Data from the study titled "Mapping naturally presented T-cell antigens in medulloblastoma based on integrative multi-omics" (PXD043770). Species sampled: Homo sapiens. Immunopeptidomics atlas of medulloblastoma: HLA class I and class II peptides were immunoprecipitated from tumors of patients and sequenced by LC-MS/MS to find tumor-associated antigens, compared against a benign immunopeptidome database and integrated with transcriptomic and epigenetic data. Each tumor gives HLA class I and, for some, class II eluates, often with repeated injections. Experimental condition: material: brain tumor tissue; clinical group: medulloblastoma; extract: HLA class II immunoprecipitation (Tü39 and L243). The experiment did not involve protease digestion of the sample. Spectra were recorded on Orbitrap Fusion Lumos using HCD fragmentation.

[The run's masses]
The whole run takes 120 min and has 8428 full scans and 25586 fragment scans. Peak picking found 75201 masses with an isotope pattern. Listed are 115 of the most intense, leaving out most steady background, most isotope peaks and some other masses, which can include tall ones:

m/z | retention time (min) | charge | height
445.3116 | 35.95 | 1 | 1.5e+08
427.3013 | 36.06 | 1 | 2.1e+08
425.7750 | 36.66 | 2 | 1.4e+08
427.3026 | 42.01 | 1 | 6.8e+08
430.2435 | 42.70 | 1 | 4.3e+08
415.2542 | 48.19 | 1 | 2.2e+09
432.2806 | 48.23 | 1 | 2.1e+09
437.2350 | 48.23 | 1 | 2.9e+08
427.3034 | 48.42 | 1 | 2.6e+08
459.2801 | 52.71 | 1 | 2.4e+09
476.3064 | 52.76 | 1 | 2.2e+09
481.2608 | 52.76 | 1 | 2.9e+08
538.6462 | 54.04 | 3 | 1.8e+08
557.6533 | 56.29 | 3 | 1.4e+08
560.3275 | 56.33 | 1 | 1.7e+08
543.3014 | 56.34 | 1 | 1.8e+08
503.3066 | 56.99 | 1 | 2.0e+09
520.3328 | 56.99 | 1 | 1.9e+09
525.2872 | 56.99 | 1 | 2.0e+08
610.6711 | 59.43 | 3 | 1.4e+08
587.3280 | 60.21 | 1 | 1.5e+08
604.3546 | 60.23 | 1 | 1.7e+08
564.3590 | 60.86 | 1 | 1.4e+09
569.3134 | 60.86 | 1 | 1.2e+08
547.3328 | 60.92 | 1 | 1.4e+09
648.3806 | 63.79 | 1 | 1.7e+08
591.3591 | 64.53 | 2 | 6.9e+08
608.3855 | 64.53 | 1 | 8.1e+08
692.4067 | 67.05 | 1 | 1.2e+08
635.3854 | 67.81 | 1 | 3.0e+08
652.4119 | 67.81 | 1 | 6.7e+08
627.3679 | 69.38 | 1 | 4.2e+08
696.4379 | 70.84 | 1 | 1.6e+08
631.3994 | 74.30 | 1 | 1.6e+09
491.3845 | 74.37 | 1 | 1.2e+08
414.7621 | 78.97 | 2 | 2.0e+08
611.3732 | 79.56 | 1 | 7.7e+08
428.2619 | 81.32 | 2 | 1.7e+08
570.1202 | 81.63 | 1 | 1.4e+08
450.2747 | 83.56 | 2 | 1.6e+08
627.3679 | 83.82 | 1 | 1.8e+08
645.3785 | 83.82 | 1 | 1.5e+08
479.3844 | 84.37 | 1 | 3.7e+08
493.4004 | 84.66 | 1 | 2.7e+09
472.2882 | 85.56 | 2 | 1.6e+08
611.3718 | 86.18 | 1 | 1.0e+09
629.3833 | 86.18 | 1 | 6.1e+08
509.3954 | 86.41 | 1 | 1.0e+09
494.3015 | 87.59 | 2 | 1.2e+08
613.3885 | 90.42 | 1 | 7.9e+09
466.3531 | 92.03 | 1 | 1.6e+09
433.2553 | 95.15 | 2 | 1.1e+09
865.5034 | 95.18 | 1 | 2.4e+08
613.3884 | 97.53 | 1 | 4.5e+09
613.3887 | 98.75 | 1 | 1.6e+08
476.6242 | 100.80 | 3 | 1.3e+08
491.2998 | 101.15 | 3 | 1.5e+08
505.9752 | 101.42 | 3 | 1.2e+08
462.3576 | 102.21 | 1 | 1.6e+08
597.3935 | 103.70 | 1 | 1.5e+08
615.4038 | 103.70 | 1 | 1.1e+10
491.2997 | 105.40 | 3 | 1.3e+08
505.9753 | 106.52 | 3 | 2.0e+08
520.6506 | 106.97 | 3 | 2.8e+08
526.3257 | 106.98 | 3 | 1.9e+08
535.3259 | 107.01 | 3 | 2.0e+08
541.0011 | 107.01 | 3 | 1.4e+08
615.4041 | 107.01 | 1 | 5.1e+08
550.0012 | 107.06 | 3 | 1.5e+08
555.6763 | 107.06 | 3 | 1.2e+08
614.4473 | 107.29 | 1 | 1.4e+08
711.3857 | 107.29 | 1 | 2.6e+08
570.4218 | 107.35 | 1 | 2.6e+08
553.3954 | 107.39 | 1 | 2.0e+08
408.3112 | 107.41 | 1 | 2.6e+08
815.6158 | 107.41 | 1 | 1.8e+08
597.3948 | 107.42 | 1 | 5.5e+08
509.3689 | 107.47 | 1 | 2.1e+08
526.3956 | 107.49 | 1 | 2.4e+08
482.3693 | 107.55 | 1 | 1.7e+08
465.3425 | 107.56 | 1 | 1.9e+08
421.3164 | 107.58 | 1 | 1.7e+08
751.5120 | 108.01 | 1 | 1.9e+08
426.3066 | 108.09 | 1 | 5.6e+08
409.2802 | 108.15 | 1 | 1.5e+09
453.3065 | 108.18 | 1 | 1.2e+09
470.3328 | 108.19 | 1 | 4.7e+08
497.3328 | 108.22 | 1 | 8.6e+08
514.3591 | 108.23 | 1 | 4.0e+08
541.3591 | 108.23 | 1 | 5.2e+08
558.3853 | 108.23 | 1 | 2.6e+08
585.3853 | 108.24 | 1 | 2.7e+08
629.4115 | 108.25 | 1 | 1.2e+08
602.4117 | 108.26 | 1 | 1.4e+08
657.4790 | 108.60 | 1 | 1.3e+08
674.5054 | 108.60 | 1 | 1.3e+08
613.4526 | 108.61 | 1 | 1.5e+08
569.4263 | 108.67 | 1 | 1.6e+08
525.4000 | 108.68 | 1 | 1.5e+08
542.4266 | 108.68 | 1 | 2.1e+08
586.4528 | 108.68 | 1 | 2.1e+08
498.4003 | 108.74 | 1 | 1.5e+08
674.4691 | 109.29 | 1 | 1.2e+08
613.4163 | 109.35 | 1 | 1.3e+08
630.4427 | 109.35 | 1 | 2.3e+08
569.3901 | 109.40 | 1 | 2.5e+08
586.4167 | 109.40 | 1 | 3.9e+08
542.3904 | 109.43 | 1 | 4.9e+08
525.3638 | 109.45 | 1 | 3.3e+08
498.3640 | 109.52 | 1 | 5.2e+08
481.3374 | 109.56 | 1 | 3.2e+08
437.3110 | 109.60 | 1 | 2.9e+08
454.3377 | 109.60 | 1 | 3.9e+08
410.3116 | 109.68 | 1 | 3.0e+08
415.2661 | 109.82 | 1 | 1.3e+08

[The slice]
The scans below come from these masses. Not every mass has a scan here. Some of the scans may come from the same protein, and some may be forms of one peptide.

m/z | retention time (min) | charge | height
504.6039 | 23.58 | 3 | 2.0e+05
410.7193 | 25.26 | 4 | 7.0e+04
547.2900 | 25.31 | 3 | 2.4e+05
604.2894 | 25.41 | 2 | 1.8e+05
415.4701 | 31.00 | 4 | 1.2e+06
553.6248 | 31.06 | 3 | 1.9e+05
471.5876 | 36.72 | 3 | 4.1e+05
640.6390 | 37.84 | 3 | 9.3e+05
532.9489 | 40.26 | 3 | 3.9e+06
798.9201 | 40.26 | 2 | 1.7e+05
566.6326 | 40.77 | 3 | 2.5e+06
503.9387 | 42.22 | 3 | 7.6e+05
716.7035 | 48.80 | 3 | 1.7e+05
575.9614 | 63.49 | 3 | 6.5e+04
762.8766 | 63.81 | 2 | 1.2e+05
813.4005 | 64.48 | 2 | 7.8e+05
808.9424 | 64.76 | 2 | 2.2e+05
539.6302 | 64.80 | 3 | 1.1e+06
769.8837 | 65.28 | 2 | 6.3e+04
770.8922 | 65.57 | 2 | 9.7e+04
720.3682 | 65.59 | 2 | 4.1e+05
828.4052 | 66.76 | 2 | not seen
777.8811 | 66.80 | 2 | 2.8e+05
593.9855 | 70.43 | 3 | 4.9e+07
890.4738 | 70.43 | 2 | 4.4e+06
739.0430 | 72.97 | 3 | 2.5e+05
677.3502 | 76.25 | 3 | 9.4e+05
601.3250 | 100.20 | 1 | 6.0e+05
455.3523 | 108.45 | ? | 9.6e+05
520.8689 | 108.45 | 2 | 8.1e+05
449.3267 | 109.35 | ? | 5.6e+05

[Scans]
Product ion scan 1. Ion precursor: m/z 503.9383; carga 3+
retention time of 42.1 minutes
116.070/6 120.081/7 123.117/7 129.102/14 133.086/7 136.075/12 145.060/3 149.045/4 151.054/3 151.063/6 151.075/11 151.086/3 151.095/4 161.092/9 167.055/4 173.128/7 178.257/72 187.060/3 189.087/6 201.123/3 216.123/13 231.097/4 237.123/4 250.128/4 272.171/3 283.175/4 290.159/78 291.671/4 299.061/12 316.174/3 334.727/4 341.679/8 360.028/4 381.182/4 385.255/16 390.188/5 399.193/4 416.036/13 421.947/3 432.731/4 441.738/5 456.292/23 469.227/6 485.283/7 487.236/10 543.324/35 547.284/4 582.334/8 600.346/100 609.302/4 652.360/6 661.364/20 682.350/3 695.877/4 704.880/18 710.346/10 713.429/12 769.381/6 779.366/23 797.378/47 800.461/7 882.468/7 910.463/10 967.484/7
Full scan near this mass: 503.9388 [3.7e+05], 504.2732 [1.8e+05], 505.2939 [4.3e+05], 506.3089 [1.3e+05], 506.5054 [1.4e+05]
Fragment annotation: 116.07 -> y1 | 272.17 -> y2 | 385.26 -> y3 | 456.29 -> y4 | 543.32 -> y5 | 600.35 -> y6 | 713.43 -> y7 | 800.46 -> y8 | 661.36 -> y12(2+) | 704.88 -> y13(2+) | 189.09 -> b2 | 547.28 -> b5 | 710.35 -> b6 | 797.38 -> b7 | 399.19 -> b7(2+) | 910.46 -> b8 | 967.48 -> b9 | 582.33 -> y6-H2O | 291.67 -> y6-H2O(2+) | 652.36 -> y12-H2O(2+) | 695.88 -> y13-H2O(2+) | 779.37 -> b7-H2O | 390.19 -> b7-H2O(2+) | 161.09 -> a2 | 682.35 -> a6 | 769.38 -> a7 | 882.47 -> a8 | 145.06 -> GS internal | 173.13 -> SL-CO internal | 201.12 -> SL internal | 136.08 -> Imm-Y
Best hit: TSTRTYSLGSALRP 0.99
Source protein: Vimentin (VIM, P08670)

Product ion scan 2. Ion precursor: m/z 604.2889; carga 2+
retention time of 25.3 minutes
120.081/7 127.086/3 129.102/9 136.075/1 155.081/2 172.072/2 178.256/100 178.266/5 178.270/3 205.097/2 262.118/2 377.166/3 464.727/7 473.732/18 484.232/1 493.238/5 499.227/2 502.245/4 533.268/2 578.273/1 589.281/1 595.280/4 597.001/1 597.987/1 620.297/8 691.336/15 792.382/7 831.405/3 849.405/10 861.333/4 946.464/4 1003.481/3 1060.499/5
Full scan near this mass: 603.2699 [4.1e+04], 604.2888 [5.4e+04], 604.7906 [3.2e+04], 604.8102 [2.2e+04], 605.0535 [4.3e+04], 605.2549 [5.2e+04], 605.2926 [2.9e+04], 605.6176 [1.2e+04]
Fragment annotation: 377.17 -> y4 | 533.27 -> y5 | 620.30 -> y6 | 691.34 -> y7 | 792.38 -> y8 | 849.41 -> y9 | 946.46 -> y10 | 473.73 -> y10(2+) | 1003.48 -> y11 | 502.25 -> y11(2+) | 1060.50 -> y12 | 205.10 -> b2 | 262.12 -> b3 | 831.41 -> b9 | 493.24 -> y11-H2O(2+) | 499.23 -> b6-H2O | 595.28 -> p-H2O(2+) | 127.09 -> GP-CO internal | 155.08 -> GP internal | 120.08 -> Imm-F
Best hit: FGGPGTASRPSSS 0.99
Source protein: Vimentin (VIM, P08670)

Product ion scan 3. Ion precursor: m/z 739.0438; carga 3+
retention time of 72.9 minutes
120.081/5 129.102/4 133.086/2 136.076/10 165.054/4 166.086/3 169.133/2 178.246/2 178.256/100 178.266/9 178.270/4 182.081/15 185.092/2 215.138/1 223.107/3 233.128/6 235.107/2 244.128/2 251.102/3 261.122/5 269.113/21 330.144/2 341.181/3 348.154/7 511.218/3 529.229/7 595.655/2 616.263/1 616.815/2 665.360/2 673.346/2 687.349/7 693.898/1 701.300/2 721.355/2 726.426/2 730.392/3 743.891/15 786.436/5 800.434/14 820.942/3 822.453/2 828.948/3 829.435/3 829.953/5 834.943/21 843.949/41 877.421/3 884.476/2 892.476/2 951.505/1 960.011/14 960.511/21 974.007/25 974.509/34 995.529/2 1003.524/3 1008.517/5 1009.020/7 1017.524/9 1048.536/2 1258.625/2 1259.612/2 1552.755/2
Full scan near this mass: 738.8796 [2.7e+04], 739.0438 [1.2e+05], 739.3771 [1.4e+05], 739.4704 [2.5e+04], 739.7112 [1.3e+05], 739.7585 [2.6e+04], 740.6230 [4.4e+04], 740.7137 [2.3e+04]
Fragment annotation: 182.08 -> y1 | 269.11 -> y2 | 529.23 -> y4 | 616.26 -> y5 | 687.35 -> b13(2+) | 743.89 -> b14(2+) | 800.43 -> b15(2+) | 843.95 -> b16(2+) | 892.48 -> b17(2+) | 974.01 -> b18(2+) | 1017.52 -> b19(2+) | 251.10 -> y2-H2O | 511.22 -> y4-H2O | 828.95 -> y14-NH3(2+) | 834.94 -> b16-H2O(2+) | 1008.52 -> b19-H2O(2+) | 185.09 -> SP internal | 215.14 -> TI internal | 233.13 -> PY-CO internal | 261.12 -> PY internal | 330.14 -> SPY-H2O internal | 348.15 -> SPY internal | 136.08 -> Imm-Y | 974.51 -> b18(2+)+i | 1009.02 -> b19-H2O(2+)+i
Best hit: ANDSGPRRYTIAALLSPYSY 0.90
Source protein: Transthyretin (TTR, P02766)

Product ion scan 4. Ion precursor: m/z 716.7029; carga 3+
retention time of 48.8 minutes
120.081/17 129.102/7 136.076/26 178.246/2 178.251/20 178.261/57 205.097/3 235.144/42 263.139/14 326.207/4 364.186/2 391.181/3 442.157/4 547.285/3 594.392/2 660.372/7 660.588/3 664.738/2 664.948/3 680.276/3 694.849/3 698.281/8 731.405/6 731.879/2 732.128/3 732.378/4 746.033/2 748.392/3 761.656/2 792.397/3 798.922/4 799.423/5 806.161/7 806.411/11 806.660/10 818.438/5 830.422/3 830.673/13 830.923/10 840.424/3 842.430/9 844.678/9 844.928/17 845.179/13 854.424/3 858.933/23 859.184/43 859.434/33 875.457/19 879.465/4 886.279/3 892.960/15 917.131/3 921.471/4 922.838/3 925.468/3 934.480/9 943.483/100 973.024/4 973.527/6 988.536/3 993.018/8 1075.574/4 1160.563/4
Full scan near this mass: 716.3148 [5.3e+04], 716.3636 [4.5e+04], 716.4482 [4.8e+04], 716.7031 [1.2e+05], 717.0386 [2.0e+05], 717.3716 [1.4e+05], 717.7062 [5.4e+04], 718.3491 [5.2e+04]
Fragment annotation: 391.18 -> y4 | 547.29 -> y5 | 660.37 -> y6 | 731.41 -> y7 | 818.44 -> y8 | 875.46 -> y9 | 988.54 -> y10 | 1075.57 -> y11 | 748.39 -> y14(2+) | 798.92 -> y15(2+) | 842.43 -> y16(2+) | 892.96 -> y17(2+) | 943.48 -> y18(2+) | 993.02 -> y19(2+) | 263.14 -> b2 | 364.19 -> b3 | 1160.56 -> b10 | 879.47 -> b16(2+) | 934.48 -> y18-H2O(2+) | 792.40 -> b7-NH3 | 235.14 -> a2 | 136.08 -> Imm-Y | 799.42 -> y15(2+)+i
Best hit: YVTTSTRTYSLGSALRPSTS 0.99
Source protein: Vimentin (VIM, P08670)

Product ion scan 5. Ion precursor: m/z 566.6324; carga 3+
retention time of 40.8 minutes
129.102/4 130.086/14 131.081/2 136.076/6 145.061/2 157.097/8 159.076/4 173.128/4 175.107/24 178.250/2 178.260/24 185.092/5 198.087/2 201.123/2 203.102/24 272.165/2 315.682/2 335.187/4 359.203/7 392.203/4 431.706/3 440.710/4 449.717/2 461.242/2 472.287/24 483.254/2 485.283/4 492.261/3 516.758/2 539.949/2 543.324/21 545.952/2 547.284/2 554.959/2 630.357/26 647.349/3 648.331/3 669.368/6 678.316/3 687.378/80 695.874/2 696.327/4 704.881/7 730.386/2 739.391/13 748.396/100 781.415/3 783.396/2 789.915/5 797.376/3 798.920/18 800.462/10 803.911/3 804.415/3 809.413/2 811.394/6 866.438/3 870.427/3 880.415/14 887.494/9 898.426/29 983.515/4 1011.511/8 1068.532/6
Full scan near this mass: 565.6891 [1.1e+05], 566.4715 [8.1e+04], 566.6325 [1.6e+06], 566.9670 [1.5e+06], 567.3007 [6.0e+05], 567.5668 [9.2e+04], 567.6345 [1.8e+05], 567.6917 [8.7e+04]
Fragment annotation: 359.20 -> y3 | 472.29 -> y4 | 543.32 -> y5 | 272.17 -> y5(2+) | 630.36 -> y6 | 315.68 -> y6(2+) | 687.38 -> y7 | 800.46 -> y8 | 887.49 -> y9 | 704.88 -> y13(2+) | 798.92 -> y15(2+) | 203.10 -> b2 | 547.28 -> b5 | 648.33 -> b6 | 811.39 -> b7 | 898.43 -> b8 | 449.72 -> b8(2+) | 1011.51 -> b9 | 1068.53 -> b10 | 748.40 -> b14(2+) | 669.37 -> y7-H2O | 335.19 -> y7-H2O(2+) | 695.87 -> y13-H2O(2+) | 789.92 -> y15-H2O(2+) | 185.09 -> b2-H2O | 880.42 -> b8-H2O | 440.71 -> b8-H2O(2+) | 739.39 -> b14-H2O(2+) | 175.11 -> a2 | 783.40 -> a7 | 870.43 -> a8 | 983.52 -> a9 | 131.08 -> SA-CO internal | 145.06 -> GS internal | 159.08 -> SA internal | 173.13 -> SL-CO internal | 201.12 -> SL internal | 136.08 -> Imm-Y
Best hit: TTSTRTYSLGSALRPS 0.99
Source protein: Vimentin (VIM, P08670)

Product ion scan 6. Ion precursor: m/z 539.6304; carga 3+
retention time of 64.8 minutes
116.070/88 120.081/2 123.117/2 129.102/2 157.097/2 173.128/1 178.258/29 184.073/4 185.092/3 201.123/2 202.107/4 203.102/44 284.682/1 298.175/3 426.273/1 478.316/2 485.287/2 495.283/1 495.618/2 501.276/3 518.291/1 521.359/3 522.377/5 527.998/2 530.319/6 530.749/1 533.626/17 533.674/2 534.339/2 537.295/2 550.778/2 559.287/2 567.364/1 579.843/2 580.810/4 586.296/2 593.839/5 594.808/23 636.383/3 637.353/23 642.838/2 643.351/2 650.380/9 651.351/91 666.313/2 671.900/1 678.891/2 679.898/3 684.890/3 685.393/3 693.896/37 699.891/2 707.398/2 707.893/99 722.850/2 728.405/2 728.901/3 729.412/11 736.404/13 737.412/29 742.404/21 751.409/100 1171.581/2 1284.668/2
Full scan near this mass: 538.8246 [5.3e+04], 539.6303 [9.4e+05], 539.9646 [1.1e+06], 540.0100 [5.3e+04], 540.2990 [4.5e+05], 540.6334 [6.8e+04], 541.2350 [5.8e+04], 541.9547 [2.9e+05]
Fragment annotation: 116.07 -> y1 | 203.10 -> y2 | 559.29 -> b10(2+) | 594.81 -> b11(2+) | 651.35 -> b12(2+) | 707.89 -> b13(2+) | 751.41 -> b14(2+) | 185.09 -> y2-H2O | 298.18 -> y3-H2O | 550.78 -> b10-NH3(2+) | 1171.58 -> b11-NH3 | 586.30 -> b11-NH3(2+) | 1284.67 -> b12-NH3 | 642.84 -> b12-NH3(2+) | 742.40 -> b14-H2O(2+) | 533.63 -> p-H2O(3+) | 173.13 -> LS-CO internal | 201.12 -> LS internal
Best hit: DSGPRRYTIAALLSP 0.90
Source protein: Transthyretin (TTR, P02766)

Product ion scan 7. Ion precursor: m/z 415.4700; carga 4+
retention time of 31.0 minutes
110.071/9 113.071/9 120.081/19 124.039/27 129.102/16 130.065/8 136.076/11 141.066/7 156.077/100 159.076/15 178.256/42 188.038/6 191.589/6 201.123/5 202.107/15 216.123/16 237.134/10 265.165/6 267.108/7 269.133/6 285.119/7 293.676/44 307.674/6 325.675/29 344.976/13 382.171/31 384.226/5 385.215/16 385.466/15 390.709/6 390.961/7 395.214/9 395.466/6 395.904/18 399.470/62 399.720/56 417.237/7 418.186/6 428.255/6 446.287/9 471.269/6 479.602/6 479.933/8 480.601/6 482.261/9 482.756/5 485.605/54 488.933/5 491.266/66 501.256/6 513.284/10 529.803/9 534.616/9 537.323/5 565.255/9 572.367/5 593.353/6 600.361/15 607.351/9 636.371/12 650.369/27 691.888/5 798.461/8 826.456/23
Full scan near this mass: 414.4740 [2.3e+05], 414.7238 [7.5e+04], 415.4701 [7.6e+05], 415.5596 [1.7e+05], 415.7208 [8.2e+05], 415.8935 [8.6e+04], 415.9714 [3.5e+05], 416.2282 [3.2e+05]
Fragment annotation: 156.08 -> y1 | 285.12 -> y2 | 382.17 -> y3 | 191.59 -> y3(2+) | 491.27 -> y8(2+) | 485.61 -> y12(3+) | 534.62 -> y13(3+) | 418.19 -> b4 | 565.26 -> b5 | 267.11 -> y2-H2O | 482.26 -> y8-H2O(2+) | 482.76 -> y8-NH3(2+) | 141.07 -> b2-CH4SO | 501.26 -> b5-CH4SO | 399.47 -> p-CH4SO(4+) | 600.36 -> PRKAF internal | 110.07 -> Imm-H | 120.08 -> Imm-F | 399.72 -> p-CH4SO(4+)+i
Best hit: GM[+15.9949]GRFIPRKAFPEH 0.99
Source protein: Dihydropyrimidinase-related protein 1 (CRMP1, Q14194)

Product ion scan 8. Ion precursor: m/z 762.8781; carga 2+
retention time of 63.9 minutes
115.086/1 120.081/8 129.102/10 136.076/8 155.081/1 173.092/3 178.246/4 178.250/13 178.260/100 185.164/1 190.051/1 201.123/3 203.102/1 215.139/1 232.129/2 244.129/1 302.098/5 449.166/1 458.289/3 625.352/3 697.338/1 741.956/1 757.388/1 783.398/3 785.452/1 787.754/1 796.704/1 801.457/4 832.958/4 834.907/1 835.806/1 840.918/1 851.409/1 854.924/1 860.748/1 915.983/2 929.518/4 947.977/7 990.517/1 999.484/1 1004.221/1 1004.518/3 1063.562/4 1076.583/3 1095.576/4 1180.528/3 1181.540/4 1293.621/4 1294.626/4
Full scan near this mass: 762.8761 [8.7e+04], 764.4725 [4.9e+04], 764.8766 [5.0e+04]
Fragment annotation: 232.13 -> y3 | 801.46 -> y9 | 929.52 -> y10 | 1076.58 -> y11 | 302.10 -> b3 | 449.17 -> b4 | 1180.53 -> b11 | 1293.62 -> b12 | 120.08 -> Imm-F | 1181.54 -> b11+i | 1294.63 -> b12+i
Best hit: ADDFFQGTRAALVGG 0.90
Source protein: Dihydropyrimidinase-related protein 1 (CRMP1, Q14194)

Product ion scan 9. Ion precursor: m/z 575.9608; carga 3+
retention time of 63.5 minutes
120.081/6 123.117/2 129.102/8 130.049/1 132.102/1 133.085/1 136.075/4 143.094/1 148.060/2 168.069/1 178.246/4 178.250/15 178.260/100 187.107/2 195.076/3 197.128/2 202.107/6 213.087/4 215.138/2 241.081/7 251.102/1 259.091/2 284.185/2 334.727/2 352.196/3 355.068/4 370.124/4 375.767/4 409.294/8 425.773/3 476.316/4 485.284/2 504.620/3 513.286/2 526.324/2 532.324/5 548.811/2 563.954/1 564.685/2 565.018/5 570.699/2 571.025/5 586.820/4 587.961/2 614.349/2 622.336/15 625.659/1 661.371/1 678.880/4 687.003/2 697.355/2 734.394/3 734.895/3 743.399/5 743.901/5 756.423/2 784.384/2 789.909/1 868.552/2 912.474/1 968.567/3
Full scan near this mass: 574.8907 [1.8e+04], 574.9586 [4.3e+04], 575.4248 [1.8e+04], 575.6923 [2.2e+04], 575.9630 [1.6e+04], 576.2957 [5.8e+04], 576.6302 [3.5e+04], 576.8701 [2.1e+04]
Fragment annotation: 148.06 -> y1 | 784.38 -> y6 | 912.47 -> y7 | 513.29 -> y8(2+) | 586.82 -> y9(2+) | 622.34 -> y10(2+) | 678.88 -> y11(2+) | 743.40 -> y12(2+) | 241.08 -> b2 | 370.12 -> b3 | 789.91 -> b13(2+) | 130.05 -> y1-H2O | 259.09 -> y2-H2O | 734.39 -> y12-H2O(2+) | 213.09 -> a2 | 120.08 -> Imm-F | 734.90 -> y12-H2O(2+)+i | 743.90 -> y12(2+)+i
Best hit: [-17.0265]-QEEIAFLKKLHEEE 0.99
Source protein: Vimentin (VIM, P08670)

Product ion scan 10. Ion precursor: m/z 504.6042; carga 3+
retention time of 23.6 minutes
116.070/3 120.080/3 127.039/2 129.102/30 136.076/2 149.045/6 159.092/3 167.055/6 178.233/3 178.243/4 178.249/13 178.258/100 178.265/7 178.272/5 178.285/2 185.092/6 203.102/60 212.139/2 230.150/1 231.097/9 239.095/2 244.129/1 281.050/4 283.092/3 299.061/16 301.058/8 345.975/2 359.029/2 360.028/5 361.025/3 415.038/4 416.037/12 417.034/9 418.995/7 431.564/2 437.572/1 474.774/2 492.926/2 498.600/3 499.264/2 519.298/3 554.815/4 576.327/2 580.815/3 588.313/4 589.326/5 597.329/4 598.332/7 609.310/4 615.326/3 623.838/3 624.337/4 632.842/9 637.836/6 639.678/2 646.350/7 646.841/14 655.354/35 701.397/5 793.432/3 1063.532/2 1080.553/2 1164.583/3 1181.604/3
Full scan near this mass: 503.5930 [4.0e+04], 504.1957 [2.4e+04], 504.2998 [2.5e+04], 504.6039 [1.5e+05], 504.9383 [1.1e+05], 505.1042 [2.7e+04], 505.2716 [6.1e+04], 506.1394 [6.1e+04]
Fragment annotation: 203.10 -> y2 | 1181.60 -> y11 | 230.15 -> b2 | 588.31 -> b5 | 701.40 -> b6 | 519.30 -> b9(2+) | 554.82 -> b10(2+) | 598.33 -> b11(2+) | 655.35 -> b12(2+) | 185.09 -> y2-H2O | 1164.58 -> y11-NH3 | 212.14 -> b2-H2O | 499.26 -> b4-H2O | 474.77 -> b8-H2O(2+) | 589.33 -> b11-H2O(2+) | 646.35 -> b12-H2O(2+) | 646.84 -> b12-NH3(2+) | 498.60 -> p-H2O(3+) | 159.09 -> Imm-W
Best hit: KTTWAIKHAASNPS 0.99
Source protein: Heterogeneous nuclear ribonucleoprotein U-like protein 1 (HNRNPUL1, Q9BUJ2)

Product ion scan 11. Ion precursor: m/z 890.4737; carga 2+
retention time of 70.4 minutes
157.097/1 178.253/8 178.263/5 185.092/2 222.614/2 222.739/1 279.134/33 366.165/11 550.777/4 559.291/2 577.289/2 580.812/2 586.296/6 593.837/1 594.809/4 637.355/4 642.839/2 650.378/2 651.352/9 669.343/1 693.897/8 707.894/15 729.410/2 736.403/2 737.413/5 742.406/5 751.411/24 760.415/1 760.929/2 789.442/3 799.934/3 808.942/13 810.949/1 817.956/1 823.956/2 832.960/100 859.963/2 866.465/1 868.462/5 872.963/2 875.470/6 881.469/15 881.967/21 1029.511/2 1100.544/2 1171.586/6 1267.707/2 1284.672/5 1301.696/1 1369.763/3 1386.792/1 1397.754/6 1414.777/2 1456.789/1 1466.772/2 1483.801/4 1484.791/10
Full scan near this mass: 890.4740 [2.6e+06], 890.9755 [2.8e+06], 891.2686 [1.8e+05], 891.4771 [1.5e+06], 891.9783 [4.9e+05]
Compared with scan 6, this peptide measures about 163.06 Da heavier. Recurring here: scan 6's b10(2+), b11(2+), b12(2+), b13(2+) and b14(2+). Shifted by that mass: that scan's y1 to 279.13 (y2 here), y2 to 366.17 (y3 here).
Fragment annotation: 279.13 -> y2 | 366.17 -> y3 | 1267.71 -> y11 | 760.93 -> y13(2+) | 789.44 -> y14(2+) | 832.96 -> y15(2+) | 669.34 -> b6 | 559.29 -> b10(2+) | 594.81 -> b11(2+) | 1301.70 -> b12 | 651.35 -> b12(2+) | 1414.78 -> b13 | 707.89 -> b13(2+) | 751.41 -> b14(2+) | 799.93 -> b15(2+) | 823.96 -> y15-H2O(2+) | 1029.51 -> b9-NH3 | 1100.54 -> b10-NH3 | 550.78 -> b10-NH3(2+) | 1171.59 -> b11-NH3 | 586.30 -> b11-NH3(2+) | 1284.67 -> b12-NH3 | 642.84 -> b12-NH3(2+) | 1397.75 -> b13-NH3 | 1483.80 -> b14-H2O | 1484.79 -> b14-NH3 | 742.41 -> b14-H2O(2+) | 1386.79 -> a13 | 881.47 -> p-H2O(2+) | 881.97 -> p-NH3(2+) | 157.10 -> SP-CO internal | 185.09 -> SP internal
Best hit: DSGPRRYTIAALLSPY 0.99
Source protein: Transthyretin (TTR, P02766)

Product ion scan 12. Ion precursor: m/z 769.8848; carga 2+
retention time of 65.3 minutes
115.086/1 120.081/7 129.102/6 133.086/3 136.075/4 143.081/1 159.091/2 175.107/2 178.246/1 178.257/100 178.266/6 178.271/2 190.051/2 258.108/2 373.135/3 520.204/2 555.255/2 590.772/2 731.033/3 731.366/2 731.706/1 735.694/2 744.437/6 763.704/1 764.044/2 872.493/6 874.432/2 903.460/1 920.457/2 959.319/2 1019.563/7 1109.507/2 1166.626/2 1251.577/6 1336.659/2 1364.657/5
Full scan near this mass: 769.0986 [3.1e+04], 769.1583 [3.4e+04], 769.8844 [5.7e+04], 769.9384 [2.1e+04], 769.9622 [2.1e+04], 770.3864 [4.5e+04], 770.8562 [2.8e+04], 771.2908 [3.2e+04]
Fragment annotation: 175.11 -> y2 | 744.44 -> y8 | 872.49 -> y9 | 1019.56 -> y10 | 1166.63 -> y11 | 143.08 -> b2 | 258.11 -> b3 | 373.14 -> b4 | 520.20 -> b5 | 1109.51 -> b10 | 555.26 -> b10(2+) | 590.77 -> b11(2+) | 1251.58 -> b12 | 1364.66 -> b13 | 115.09 -> a2 | 1336.66 -> a13 | 120.08 -> Imm-F
Best hit: AADDFFQGTRAALVG 0.99
Source protein: Dihydropyrimidinase-related protein 1 (CRMP1, Q14194)

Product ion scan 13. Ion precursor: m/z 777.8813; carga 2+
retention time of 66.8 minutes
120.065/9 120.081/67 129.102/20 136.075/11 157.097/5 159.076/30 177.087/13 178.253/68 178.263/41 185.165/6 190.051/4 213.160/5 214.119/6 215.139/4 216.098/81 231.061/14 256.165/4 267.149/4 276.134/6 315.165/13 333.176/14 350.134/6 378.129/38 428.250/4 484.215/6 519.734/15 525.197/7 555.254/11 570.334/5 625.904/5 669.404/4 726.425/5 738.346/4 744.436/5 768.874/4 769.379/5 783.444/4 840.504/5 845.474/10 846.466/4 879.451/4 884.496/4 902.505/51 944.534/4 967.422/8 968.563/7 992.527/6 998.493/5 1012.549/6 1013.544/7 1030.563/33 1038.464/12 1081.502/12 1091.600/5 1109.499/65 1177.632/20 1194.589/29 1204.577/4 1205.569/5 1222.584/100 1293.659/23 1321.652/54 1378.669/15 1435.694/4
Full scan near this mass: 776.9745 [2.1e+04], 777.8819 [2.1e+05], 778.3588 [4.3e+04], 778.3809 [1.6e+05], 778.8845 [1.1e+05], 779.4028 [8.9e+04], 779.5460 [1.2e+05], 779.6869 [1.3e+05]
Fragment annotation: 120.07 -> y1 | 177.09 -> y2 | 333.18 -> y4 | 744.44 -> y8 | 902.51 -> y10 | 1030.56 -> y11 | 1177.63 -> y12 | 231.06 -> b2 | 378.13 -> b3 | 525.20 -> b4 | 967.42 -> b8 | 484.22 -> b8(2+) | 1038.46 -> b9 | 519.73 -> b9(2+) | 1109.50 -> b10 | 555.25 -> b10(2+) | 1222.58 -> b11 | 1321.65 -> b12 | 1378.67 -> b13 | 1435.69 -> b14 | 159.08 -> y2-H2O | 216.10 -> y3-H2O | 315.17 -> y4-H2O | 428.25 -> y5-H2O | 726.43 -> y8-H2O | 884.50 -> y10-H2O | 1012.55 -> y11-H2O | 1013.54 -> y11-NH3 | 1204.58 -> b11-H2O | 350.13 -> a3 | 1081.50 -> a10 | 1194.59 -> a11 | 1293.66 -> a12 | 768.87 -> p-H2O(2+) | 129.10 -> VG-CO internal | 157.10 -> VG internal | 185.17 -> LV-CO internal | 213.16 -> LV internal | 214.12 -> VGG internal | 256.17 -> AAL internal | 276.13 -> FQ internal | 120.08 -> Imm-F | 769.38 -> p-H2O(2+)+i
Best hit: DDFFQGTRAALVGGT 0.99
Source protein: Dihydropyrimidinase-related protein 1 (CRMP1, Q14194)

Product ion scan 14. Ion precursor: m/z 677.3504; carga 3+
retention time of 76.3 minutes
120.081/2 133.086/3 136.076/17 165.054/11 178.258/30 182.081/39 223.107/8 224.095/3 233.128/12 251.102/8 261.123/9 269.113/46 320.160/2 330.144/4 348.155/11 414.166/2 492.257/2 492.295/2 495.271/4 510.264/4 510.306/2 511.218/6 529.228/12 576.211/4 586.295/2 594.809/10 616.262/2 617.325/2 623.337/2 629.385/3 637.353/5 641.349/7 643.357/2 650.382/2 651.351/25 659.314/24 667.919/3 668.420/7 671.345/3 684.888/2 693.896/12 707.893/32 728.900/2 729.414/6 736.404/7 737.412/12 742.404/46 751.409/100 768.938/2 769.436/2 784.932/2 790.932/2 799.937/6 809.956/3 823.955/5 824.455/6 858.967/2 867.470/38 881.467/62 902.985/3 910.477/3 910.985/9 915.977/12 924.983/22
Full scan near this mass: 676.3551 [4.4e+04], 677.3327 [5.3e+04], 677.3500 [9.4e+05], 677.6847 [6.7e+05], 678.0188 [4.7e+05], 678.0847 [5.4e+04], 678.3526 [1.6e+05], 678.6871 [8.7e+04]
Compared with scan 3, the neutral mass is about 185.08 Da lighter. Shared peaks include that scan's y1, y2, y4 and y5. Shifted by that mass, divided by the ion's charge: scan 3's b13(2+) to 594.81 (b11(2+) here), b14(2+) to 651.35 (b12(2+) here), b15(2+) to 707.89 (b13(2+) here), b16(2+) to 751.41 (b14(2+) here), b17(2+) to 799.94 (b15(2+) here).
Fragment annotation: 182.08 -> y1 | 269.11 -> y2 | 529.23 -> y4 | 616.26 -> y5 | 594.81 -> b11(2+) | 651.35 -> b12(2+) | 707.89 -> b13(2+) | 751.41 -> b14(2+) | 799.94 -> b15(2+) | 881.47 -> b16(2+) | 924.98 -> b17(2+) | 251.10 -> y2-H2O | 414.17 -> y3-H2O | 511.22 -> y4-H2O | 586.30 -> b11-NH3(2+) | 742.40 -> b14-H2O(2+) | 790.93 -> b15-H2O(2+) | 915.98 -> b17-H2O(2+) | 671.35 -> p-H2O(3+) | 233.13 -> PY-CO internal | 261.12 -> PY internal | 330.14 -> SPY-H2O internal | 348.16 -> SPY internal | 136.08 -> Imm-Y
Best hit: DSGPRRYTIAALLSPYSY 0.90
Source protein: Transthyretin (TTR, P02766)

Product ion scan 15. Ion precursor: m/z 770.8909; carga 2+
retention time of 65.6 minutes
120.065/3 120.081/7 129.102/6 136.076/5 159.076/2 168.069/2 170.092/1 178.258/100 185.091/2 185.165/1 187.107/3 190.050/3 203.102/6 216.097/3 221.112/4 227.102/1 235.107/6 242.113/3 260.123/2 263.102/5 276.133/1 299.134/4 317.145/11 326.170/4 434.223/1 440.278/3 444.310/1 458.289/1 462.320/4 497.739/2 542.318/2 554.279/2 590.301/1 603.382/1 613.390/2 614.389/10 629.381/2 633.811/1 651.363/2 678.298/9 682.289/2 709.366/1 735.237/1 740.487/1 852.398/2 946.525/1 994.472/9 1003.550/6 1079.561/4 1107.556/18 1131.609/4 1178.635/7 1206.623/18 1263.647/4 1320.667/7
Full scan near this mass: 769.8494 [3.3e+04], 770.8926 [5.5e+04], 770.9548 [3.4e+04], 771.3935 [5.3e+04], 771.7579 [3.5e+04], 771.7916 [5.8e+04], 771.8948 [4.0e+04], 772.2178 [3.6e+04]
Fragment annotation: 120.07 -> y1 | 221.11 -> y2 | 434.22 -> y5 | 946.53 -> y10 | 1003.55 -> y11 | 1131.61 -> y12 | 263.10 -> b2 | 852.40 -> b7 | 994.47 -> b9 | 497.74 -> b9(2+) | 1107.56 -> b10 | 554.28 -> b10(2+) | 1206.62 -> b11 | 1263.65 -> b12 | 1320.67 -> b13 | 203.10 -> y2-H2O | 260.12 -> y3-H2O | 317.15 -> y4-H2O | 235.11 -> a2 | 1079.56 -> a10 | 1178.64 -> a11 | 216.10 -> GGT internal | 120.08 -> Imm-F
Best hit: DFFQGTRAALVGGTT 0.99
Source protein: Dihydropyrimidinase-related protein 1 (CRMP1, Q14194)

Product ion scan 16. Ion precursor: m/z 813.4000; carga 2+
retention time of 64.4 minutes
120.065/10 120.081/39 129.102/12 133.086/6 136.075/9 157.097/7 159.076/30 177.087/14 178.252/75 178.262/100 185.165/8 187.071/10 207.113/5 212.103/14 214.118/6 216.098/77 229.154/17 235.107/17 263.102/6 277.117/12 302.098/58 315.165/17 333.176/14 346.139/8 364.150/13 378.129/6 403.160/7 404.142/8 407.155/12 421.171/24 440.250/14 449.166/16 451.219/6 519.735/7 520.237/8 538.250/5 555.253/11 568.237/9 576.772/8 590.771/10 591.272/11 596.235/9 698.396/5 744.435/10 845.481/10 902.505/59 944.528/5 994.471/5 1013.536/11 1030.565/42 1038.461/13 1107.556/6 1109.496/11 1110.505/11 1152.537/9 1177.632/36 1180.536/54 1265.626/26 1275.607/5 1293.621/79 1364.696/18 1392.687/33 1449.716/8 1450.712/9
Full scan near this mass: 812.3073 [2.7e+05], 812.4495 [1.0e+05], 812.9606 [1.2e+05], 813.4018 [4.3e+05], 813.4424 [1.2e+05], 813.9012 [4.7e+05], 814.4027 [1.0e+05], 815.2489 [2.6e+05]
Relative to scan 13, the neutral mass is about 71.04 Da heavier. Shared peaks include scan 13's y1, y2, y4, y8, y10, y11 and y12. Shifted by that mass, divided by the ion's charge: that scan's b2 to 302.10 (b3 here), b3 to 449.17 (b4 here), b4 to 596.24 (b5 here), b8 to 1038.46 (b9 here), b8(2+) to 519.74 (b9(2+) here).
Fragment annotation: 120.07 -> y1 | 177.09 -> y2 | 333.18 -> y4 | 744.44 -> y8 | 845.48 -> y9 | 902.51 -> y10 | 1030.57 -> y11 | 1177.63 -> y12 | 187.07 -> b2 | 302.10 -> b3 | 449.17 -> b4 | 596.24 -> b5 | 1038.46 -> b9 | 519.74 -> b9(2+) | 1109.50 -> b10 | 555.25 -> b10(2+) | 1180.54 -> b11 | 590.77 -> b11(2+) | 1293.62 -> b12 | 1392.69 -> b13 | 1449.72 -> b14 | 216.10 -> y3-H2O | 315.17 -> y4-H2O | 1013.54 -> y11-NH3 | 1275.61 -> b12-H2O | 159.08 -> a2 | 421.17 -> a4 | 568.24 -> a5 | 1152.54 -> a11 | 1265.63 -> a12 | 1364.70 -> a13 | 129.10 -> VG-CO internal | 157.10 -> VG internal | 214.12 -> VGG internal | 235.11 -> DF-CO internal | 263.10 -> DF internal | 378.13 -> DDF internal | 120.08 -> Imm-F | 520.24 -> b9(2+)+i | 591.27 -> b11(2+)+i | 1110.51 -> b10+i | 1450.71 -> b14+i
Best hit: ADDFFQGTRAALVGGT 0.99
Source protein: Dihydropyrimidinase-related protein 1 (CRMP1, Q14194)

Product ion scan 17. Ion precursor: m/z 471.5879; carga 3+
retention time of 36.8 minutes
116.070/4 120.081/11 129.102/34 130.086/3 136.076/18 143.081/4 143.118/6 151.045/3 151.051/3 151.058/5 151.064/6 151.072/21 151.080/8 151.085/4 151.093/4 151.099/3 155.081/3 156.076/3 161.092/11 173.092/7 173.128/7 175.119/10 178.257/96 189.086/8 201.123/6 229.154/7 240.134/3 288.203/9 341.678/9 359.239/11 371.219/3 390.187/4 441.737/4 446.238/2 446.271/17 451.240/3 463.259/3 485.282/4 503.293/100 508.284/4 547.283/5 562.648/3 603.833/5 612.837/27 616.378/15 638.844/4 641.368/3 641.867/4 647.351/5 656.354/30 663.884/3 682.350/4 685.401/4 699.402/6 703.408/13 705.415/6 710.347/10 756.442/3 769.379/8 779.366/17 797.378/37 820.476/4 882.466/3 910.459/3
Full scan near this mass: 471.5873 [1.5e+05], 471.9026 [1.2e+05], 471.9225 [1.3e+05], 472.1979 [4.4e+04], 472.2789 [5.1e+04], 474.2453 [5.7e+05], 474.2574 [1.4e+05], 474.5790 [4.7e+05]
Relative to scan 1, the neutral mass is about 97.05 Da lighter. The peaks in common include that scan's b2, b5, b6, b7 and b8. Shifted by that mass: scan 1's y2 to 175.12 (y1 here), y3 to 288.20 (y2 here), y4 to 359.24 (y3 here), y5 to 446.27 (y4 here), y6 to 503.29 (y5 here).
Fragment annotation: 175.12 -> y1 | 288.20 -> y2 | 359.24 -> y3 | 446.27 -> y4 | 503.29 -> y5 | 616.38 -> y6 | 703.41 -> y7 | 612.84 -> y11(2+) | 656.35 -> y12(2+) | 189.09 -> b2 | 446.24 -> b4 | 547.28 -> b5 | 710.35 -> b6 | 797.38 -> b7 | 910.46 -> b8 | 485.28 -> y5-H2O | 685.40 -> y7-H2O | 603.83 -> y11-H2O(2+) | 647.35 -> y12-H2O(2+) | 779.37 -> b7-H2O | 390.19 -> b7-H2O(2+) | 161.09 -> a2 | 682.35 -> a6 | 769.38 -> a7 | 882.47 -> a8 | 173.13 -> SL-CO internal | 201.12 -> SL internal | 136.08 -> Imm-Y
Best hit: TSTRTYSLGSALR 0.99
Source protein: Vimentin (VIM, P08670)

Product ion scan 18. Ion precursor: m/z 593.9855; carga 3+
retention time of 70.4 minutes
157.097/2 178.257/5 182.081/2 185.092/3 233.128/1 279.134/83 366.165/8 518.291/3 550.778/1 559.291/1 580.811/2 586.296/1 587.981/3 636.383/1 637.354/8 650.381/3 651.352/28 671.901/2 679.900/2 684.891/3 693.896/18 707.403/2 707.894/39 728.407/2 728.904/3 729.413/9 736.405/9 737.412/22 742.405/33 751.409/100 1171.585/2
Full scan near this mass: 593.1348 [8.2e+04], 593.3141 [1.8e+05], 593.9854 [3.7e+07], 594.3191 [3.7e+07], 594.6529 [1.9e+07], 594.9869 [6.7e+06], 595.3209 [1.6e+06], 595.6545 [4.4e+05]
The same neutral mass as scan 11, in a different charge state and at about the same time. Shared peaks include scan 11's b10(2+), b12(2+), b13(2+), b14(2+), y2 and y3.
Fragment annotation: 182.08 -> y1 | 279.13 -> y2 | 366.17 -> y3 | 559.29 -> b10(2+) | 651.35 -> b12(2+) | 707.89 -> b13(2+) | 751.41 -> b14(2+) | 550.78 -> b10-NH3(2+) | 1171.59 -> b11-NH3 | 586.30 -> b11-NH3(2+) | 742.41 -> b14-H2O(2+) | 587.98 -> p-H2O(3+) | 157.10 -> SP-CO internal | 185.09 -> SP internal
Best hit: DSGPRRYTIAALLSPY 0.90
Source protein: Transthyretin (TTR, P02766)

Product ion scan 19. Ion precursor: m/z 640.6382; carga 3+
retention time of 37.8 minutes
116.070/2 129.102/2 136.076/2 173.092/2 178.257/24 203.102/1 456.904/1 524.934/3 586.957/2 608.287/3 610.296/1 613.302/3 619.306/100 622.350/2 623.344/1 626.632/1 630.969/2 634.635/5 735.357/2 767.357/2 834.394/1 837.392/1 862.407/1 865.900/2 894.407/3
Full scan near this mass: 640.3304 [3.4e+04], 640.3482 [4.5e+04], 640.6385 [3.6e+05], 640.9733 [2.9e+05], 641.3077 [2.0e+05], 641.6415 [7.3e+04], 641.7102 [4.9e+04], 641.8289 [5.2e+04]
Fragment annotation: 116.07 -> y1 | 173.09 -> y2 | 767.36 -> y14(2+) | 834.39 -> b8 | 735.36 -> y14-CH4SO(2+) | 837.39 -> b14-NH3(2+) | 865.90 -> b15-NH3(2+) | 894.41 -> b16-NH3(2+) | 203.10 -> a2 | 619.31 -> p-CH4SO(3+) | 634.64 -> p-H2O(3+) | 136.08 -> Imm-Y
Best hit: [+42.0106]-STRSVSSSSYRRM[+15.9949]FGGP 0.90
Source protein: Vimentin (VIM, P08670)

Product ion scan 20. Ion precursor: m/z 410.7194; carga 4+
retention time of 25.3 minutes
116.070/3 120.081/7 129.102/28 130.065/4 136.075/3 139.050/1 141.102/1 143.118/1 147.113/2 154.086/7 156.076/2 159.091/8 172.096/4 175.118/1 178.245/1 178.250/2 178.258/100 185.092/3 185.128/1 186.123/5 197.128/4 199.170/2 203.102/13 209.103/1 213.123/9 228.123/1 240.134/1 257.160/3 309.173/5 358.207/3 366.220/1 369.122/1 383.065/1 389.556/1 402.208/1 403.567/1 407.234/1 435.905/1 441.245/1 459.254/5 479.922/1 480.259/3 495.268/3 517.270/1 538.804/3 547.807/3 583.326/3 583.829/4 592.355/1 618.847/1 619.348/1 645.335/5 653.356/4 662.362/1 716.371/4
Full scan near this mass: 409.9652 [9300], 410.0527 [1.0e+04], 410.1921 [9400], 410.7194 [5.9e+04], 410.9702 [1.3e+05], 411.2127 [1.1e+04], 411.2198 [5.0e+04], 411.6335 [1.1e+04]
Against scan 10, the neutral mass is about 128.06 Da heavier. The peaks in common include that scan's y2. Moved by the same mass, divided by the ion's charge: scan 10's b2 to 358.21 (b4 here), b5 to 716.37 (b7 here), b9(2+) to 583.33 (b11(2+) here), b10(2+) to 618.85 (b12(2+) here), b11(2+) to 662.36 (b13(2+) here).
Fragment annotation: 203.10 -> y2 | 257.16 -> b3 | 358.21 -> b4 | 459.25 -> b5 | 645.34 -> b6 | 716.37 -> b7 | 547.81 -> b10(2+) | 583.33 -> b11(2+) | 618.85 -> b12(2+) | 662.36 -> b13(2+) | 479.92 -> b14(3+) | 185.09 -> y2-H2O | 240.13 -> b3-NH3 | 120.08 -> b3-H2O(2+) | 441.25 -> b5-H2O | 538.80 -> b10-H2O(2+) | 653.36 -> b13-H2O(2+) | 159.09 -> Imm-W | 583.83 -> b11(2+)+i | 619.35 -> b12(2+)+i
Best hit: AGKTTWAIKHAASNPS 0.99
Source protein: Heterogeneous nuclear ribonucleoprotein U-like protein 1 (HNRNPUL1, Q9BUJ2)

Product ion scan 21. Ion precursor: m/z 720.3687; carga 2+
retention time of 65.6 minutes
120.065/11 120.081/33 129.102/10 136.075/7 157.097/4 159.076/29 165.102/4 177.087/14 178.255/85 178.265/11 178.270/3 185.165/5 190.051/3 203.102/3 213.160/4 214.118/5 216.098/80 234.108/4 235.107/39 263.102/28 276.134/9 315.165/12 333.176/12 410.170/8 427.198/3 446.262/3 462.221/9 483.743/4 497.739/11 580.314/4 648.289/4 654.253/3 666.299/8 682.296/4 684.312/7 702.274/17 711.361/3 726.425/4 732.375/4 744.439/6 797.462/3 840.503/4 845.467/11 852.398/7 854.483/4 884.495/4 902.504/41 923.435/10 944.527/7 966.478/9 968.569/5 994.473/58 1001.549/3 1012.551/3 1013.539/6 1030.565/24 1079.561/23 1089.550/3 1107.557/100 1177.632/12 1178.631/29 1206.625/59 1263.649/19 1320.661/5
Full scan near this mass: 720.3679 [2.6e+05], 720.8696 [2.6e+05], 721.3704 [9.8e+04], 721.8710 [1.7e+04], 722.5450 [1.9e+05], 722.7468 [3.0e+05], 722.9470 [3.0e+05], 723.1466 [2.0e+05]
Against scan 15, this peptide measures about 101.04 Da lighter. The peaks in common include scan 15's b7, b9, b9(2+), b10, b11, b12, b13 and y1. Moved by the same mass: that scan's y5 to 333.18 (y4 here), y11 to 902.50 (y10 here), y12 to 1030.57 (y11 here).
Fragment annotation: 120.07 -> y1 | 177.09 -> y2 | 234.11 -> y3 | 333.18 -> y4 | 446.26 -> y5 | 744.44 -> y8 | 902.50 -> y10 | 1030.57 -> y11 | 1177.63 -> y12 | 263.10 -> b2 | 410.17 -> b3 | 852.40 -> b7 | 923.44 -> b8 | 462.22 -> b8(2+) | 994.47 -> b9 | 497.74 -> b9(2+) | 1107.56 -> b10 | 1206.63 -> b11 | 1263.65 -> b12 | 1320.66 -> b13 | 159.08 -> y2-H2O | 216.10 -> y3-H2O | 315.17 -> y4-H2O | 726.43 -> y8-H2O | 884.50 -> y10-H2O | 1012.55 -> y11-H2O | 1013.54 -> y11-NH3 | 580.31 -> y12-H2O(2+) | 1089.55 -> b10-H2O | 235.11 -> a2 | 966.48 -> a9 | 1079.56 -> a10 | 1178.63 -> a11 | 711.36 -> p-H2O(2+) | 129.10 -> VG-CO internal | 157.10 -> VG internal | 185.17 -> LV-CO internal | 213.16 -> LV internal | 214.12 -> VGG internal | 276.13 -> FQ internal | 120.08 -> Imm-F
Best hit: DFFQGTRAALVGGT 0.99
Source protein: Dihydropyrimidinase-related protein 1 (CRMP1, Q14194)

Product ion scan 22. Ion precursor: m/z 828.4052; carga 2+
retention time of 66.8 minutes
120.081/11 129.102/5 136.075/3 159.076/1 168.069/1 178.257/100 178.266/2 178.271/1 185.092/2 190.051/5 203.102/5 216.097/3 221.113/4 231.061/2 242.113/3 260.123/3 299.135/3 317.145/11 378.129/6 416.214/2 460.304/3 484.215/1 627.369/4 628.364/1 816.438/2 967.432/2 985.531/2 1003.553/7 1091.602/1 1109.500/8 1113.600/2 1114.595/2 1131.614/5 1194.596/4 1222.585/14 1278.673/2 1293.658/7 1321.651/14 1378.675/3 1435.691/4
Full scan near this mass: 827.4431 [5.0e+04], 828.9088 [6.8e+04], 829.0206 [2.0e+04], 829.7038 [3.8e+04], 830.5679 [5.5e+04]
Compared with scan 13, the neutral mass is about 101.05 Da heavier. The peaks in common include scan 13's b3, b8, b8(2+), b10, b11, b12, b13 and b14. Shifted by that mass: that scan's y1 to 221.11 (y2 here), y10 to 1003.55 (y11 here), y11 to 1131.61 (y12 here), y12 to 1278.67 (y13 here).
Fragment annotation: 221.11 -> y2 | 1003.55 -> y11 | 1131.61 -> y12 | 1278.67 -> y13 | 231.06 -> b2 | 378.13 -> b3 | 967.43 -> b8 | 484.22 -> b8(2+) | 1109.50 -> b10 | 1222.59 -> b11 | 1321.65 -> b12 | 1378.68 -> b13 | 1435.69 -> b14 | 203.10 -> y2-H2O | 260.12 -> y3-H2O | 317.15 -> y4-H2O | 416.21 -> y5-H2O | 1113.60 -> y12-H2O | 1194.60 -> a11 | 1293.66 -> a12 | 159.08 -> GT internal | 216.10 -> GGT internal | 120.08 -> Imm-F | 1114.60 -> y12-H2O+i
Best hit: DDFFQGTRAALVGGTT 0.99
Source protein: Dihydropyrimidinase-related protein 1 (CRMP1, Q14194)

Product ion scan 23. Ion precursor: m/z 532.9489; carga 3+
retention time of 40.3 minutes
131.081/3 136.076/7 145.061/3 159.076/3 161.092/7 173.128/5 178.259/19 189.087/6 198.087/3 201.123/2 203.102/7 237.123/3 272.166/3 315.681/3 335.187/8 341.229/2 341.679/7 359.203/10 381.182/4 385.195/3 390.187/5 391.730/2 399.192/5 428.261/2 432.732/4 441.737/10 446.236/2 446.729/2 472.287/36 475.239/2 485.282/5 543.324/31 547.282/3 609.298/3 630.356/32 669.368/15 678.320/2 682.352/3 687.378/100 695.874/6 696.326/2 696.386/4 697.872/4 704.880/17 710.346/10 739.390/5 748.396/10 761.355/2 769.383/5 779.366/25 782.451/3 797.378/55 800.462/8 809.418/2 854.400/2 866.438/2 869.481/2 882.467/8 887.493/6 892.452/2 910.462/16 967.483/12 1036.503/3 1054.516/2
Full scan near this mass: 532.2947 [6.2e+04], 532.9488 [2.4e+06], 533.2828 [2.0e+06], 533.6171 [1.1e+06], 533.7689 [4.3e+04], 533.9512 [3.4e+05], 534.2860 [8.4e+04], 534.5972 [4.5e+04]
Compared with scan 1, the neutral mass is about 87.03 Da heavier. The peaks in common include scan 1's b2, b5, b6, b7, b7(2+), b8 and b9. Shifted by that mass: scan 1's y1 to 203.10 (y2 here), y2 to 359.20 (y3 here), y3 to 472.29 (y4 here), y4 to 543.32 (y5 here), y5 to 630.36 (y6 here).
Fragment annotation: 203.10 -> y2 | 359.20 -> y3 | 472.29 -> y4 | 543.32 -> y5 | 272.17 -> y5(2+) | 630.36 -> y6 | 315.68 -> y6(2+) | 687.38 -> y7 | 800.46 -> y8 | 887.49 -> y9 | 704.88 -> y13(2+) | 748.40 -> y14(2+) | 189.09 -> b2 | 446.24 -> b4 | 547.28 -> b5 | 710.35 -> b6 | 797.38 -> b7 | 399.19 -> b7(2+) | 910.46 -> b8 | 967.48 -> b9 | 1054.52 -> b10 | 697.87 -> b13(2+) | 669.37 -> y7-H2O | 335.19 -> y7-H2O(2+) | 782.45 -> y8-H2O | 391.73 -> y8-H2O(2+) | 869.48 -> y9-H2O | 695.87 -> y13-H2O(2+) | 739.39 -> y14-H2O(2+) | 779.37 -> b7-H2O | 390.19 -> b7-H2O(2+) | 892.45 -> b8-H2O | 446.73 -> b8-H2O(2+) | 475.24 -> b9-H2O(2+) | 1036.50 -> b10-H2O | 161.09 -> a2 | 682.35 -> a6 | 769.38 -> a7 | 882.47 -> a8 | 131.08 -> SA-CO internal | 145.06 -> GS internal | 159.08 -> SA internal | 173.13 -> SL-CO internal | 201.12 -> SL internal | 341.23 -> ALR internal | 428.26 -> SALR internal | 136.08 -> Imm-Y
Best hit: TSTRTYSLGSALRPS 0.99
Source protein: Vimentin (VIM, P08670)

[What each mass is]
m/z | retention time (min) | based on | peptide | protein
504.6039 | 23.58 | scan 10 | KTTWAIKHAASNPS | HNRNPUL1
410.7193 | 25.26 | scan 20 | AGKTTWAIKHAASNPS | HNRNPUL1
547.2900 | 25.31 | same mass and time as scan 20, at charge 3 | AGKTTWAIKHAASNPS | HNRNPUL1
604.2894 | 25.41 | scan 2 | FGGPGTASRPSSS | VIM
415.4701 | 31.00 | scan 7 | GM[+15.9949]GRFIPRKAFPEH | CRMP1
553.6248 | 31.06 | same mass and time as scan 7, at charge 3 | GM[+15.9949]GRFIPRKAFPEH | CRMP1
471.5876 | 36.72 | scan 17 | TSTRTYSLGSALR | VIM
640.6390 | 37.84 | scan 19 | [+42.0106]-STRSVSSSSYRRM[+15.9949]FGGP | VIM
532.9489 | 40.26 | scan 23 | TSTRTYSLGSALRPS | VIM
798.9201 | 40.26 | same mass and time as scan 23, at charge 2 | TSTRTYSLGSALRPS | VIM
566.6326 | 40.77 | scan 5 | TTSTRTYSLGSALRPS | VIM
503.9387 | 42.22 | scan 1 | TSTRTYSLGSALRP | VIM
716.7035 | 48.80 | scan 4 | YVTTSTRTYSLGSALRPSTS | VIM
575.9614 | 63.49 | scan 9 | [-17.0265]-QEEIAFLKKLHEEE | VIM
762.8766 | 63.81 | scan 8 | ADDFFQGTRAALVGG | CRMP1
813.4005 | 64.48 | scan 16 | ADDFFQGTRAALVGGT | CRMP1
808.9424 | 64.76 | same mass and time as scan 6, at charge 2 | DSGPRRYTIAALLSP | TTR
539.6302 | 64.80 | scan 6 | DSGPRRYTIAALLSP | TTR
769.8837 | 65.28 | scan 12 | AADDFFQGTRAALVG | CRMP1
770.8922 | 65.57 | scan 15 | DFFQGTRAALVGGTT | CRMP1
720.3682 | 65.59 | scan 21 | DFFQGTRAALVGGT | CRMP1
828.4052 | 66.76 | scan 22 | DDFFQGTRAALVGGTT | CRMP1
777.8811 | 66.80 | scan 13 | DDFFQGTRAALVGGT | CRMP1
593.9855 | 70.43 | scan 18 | DSGPRRYTIAALLSPY | TTR
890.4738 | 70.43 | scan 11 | DSGPRRYTIAALLSPY | TTR
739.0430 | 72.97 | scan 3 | ANDSGPRRYTIAALLSPYSY | TTR
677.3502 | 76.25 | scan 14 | DSGPRRYTIAALLSPYSY | TTR
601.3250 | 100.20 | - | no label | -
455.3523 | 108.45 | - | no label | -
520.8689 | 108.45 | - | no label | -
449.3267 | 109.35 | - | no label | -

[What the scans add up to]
- Scans 1, 2, 4, 5, 9, 17, 19 and 23: 8 peptides of Vimentin (VIM, P08670). These scans cover residues 2-27, 30-49 and 228-241 of its 466 residues.
- Scans 3, 6, 11, 14 and 18: 4 peptides of Transthyretin (TTR, P02766). These scans cover residues 117-136 of its 147 residues.
- Scans 7, 8, 12, 13, 15, 16, 21 and 22: 8 peptides of Dihydropyrimidinase-related protein 1 (CRMP1, Q14194). These scans cover residues 85-102 and 464-477 of its 572 residues.
- Scans 10 and 20: 2 peptides of Heterogeneous nuclear ribonucleoprotein U-like protein 1 (HNRNPUL1, Q9BUJ2). These scans cover residues 432-447 of its 856 residues.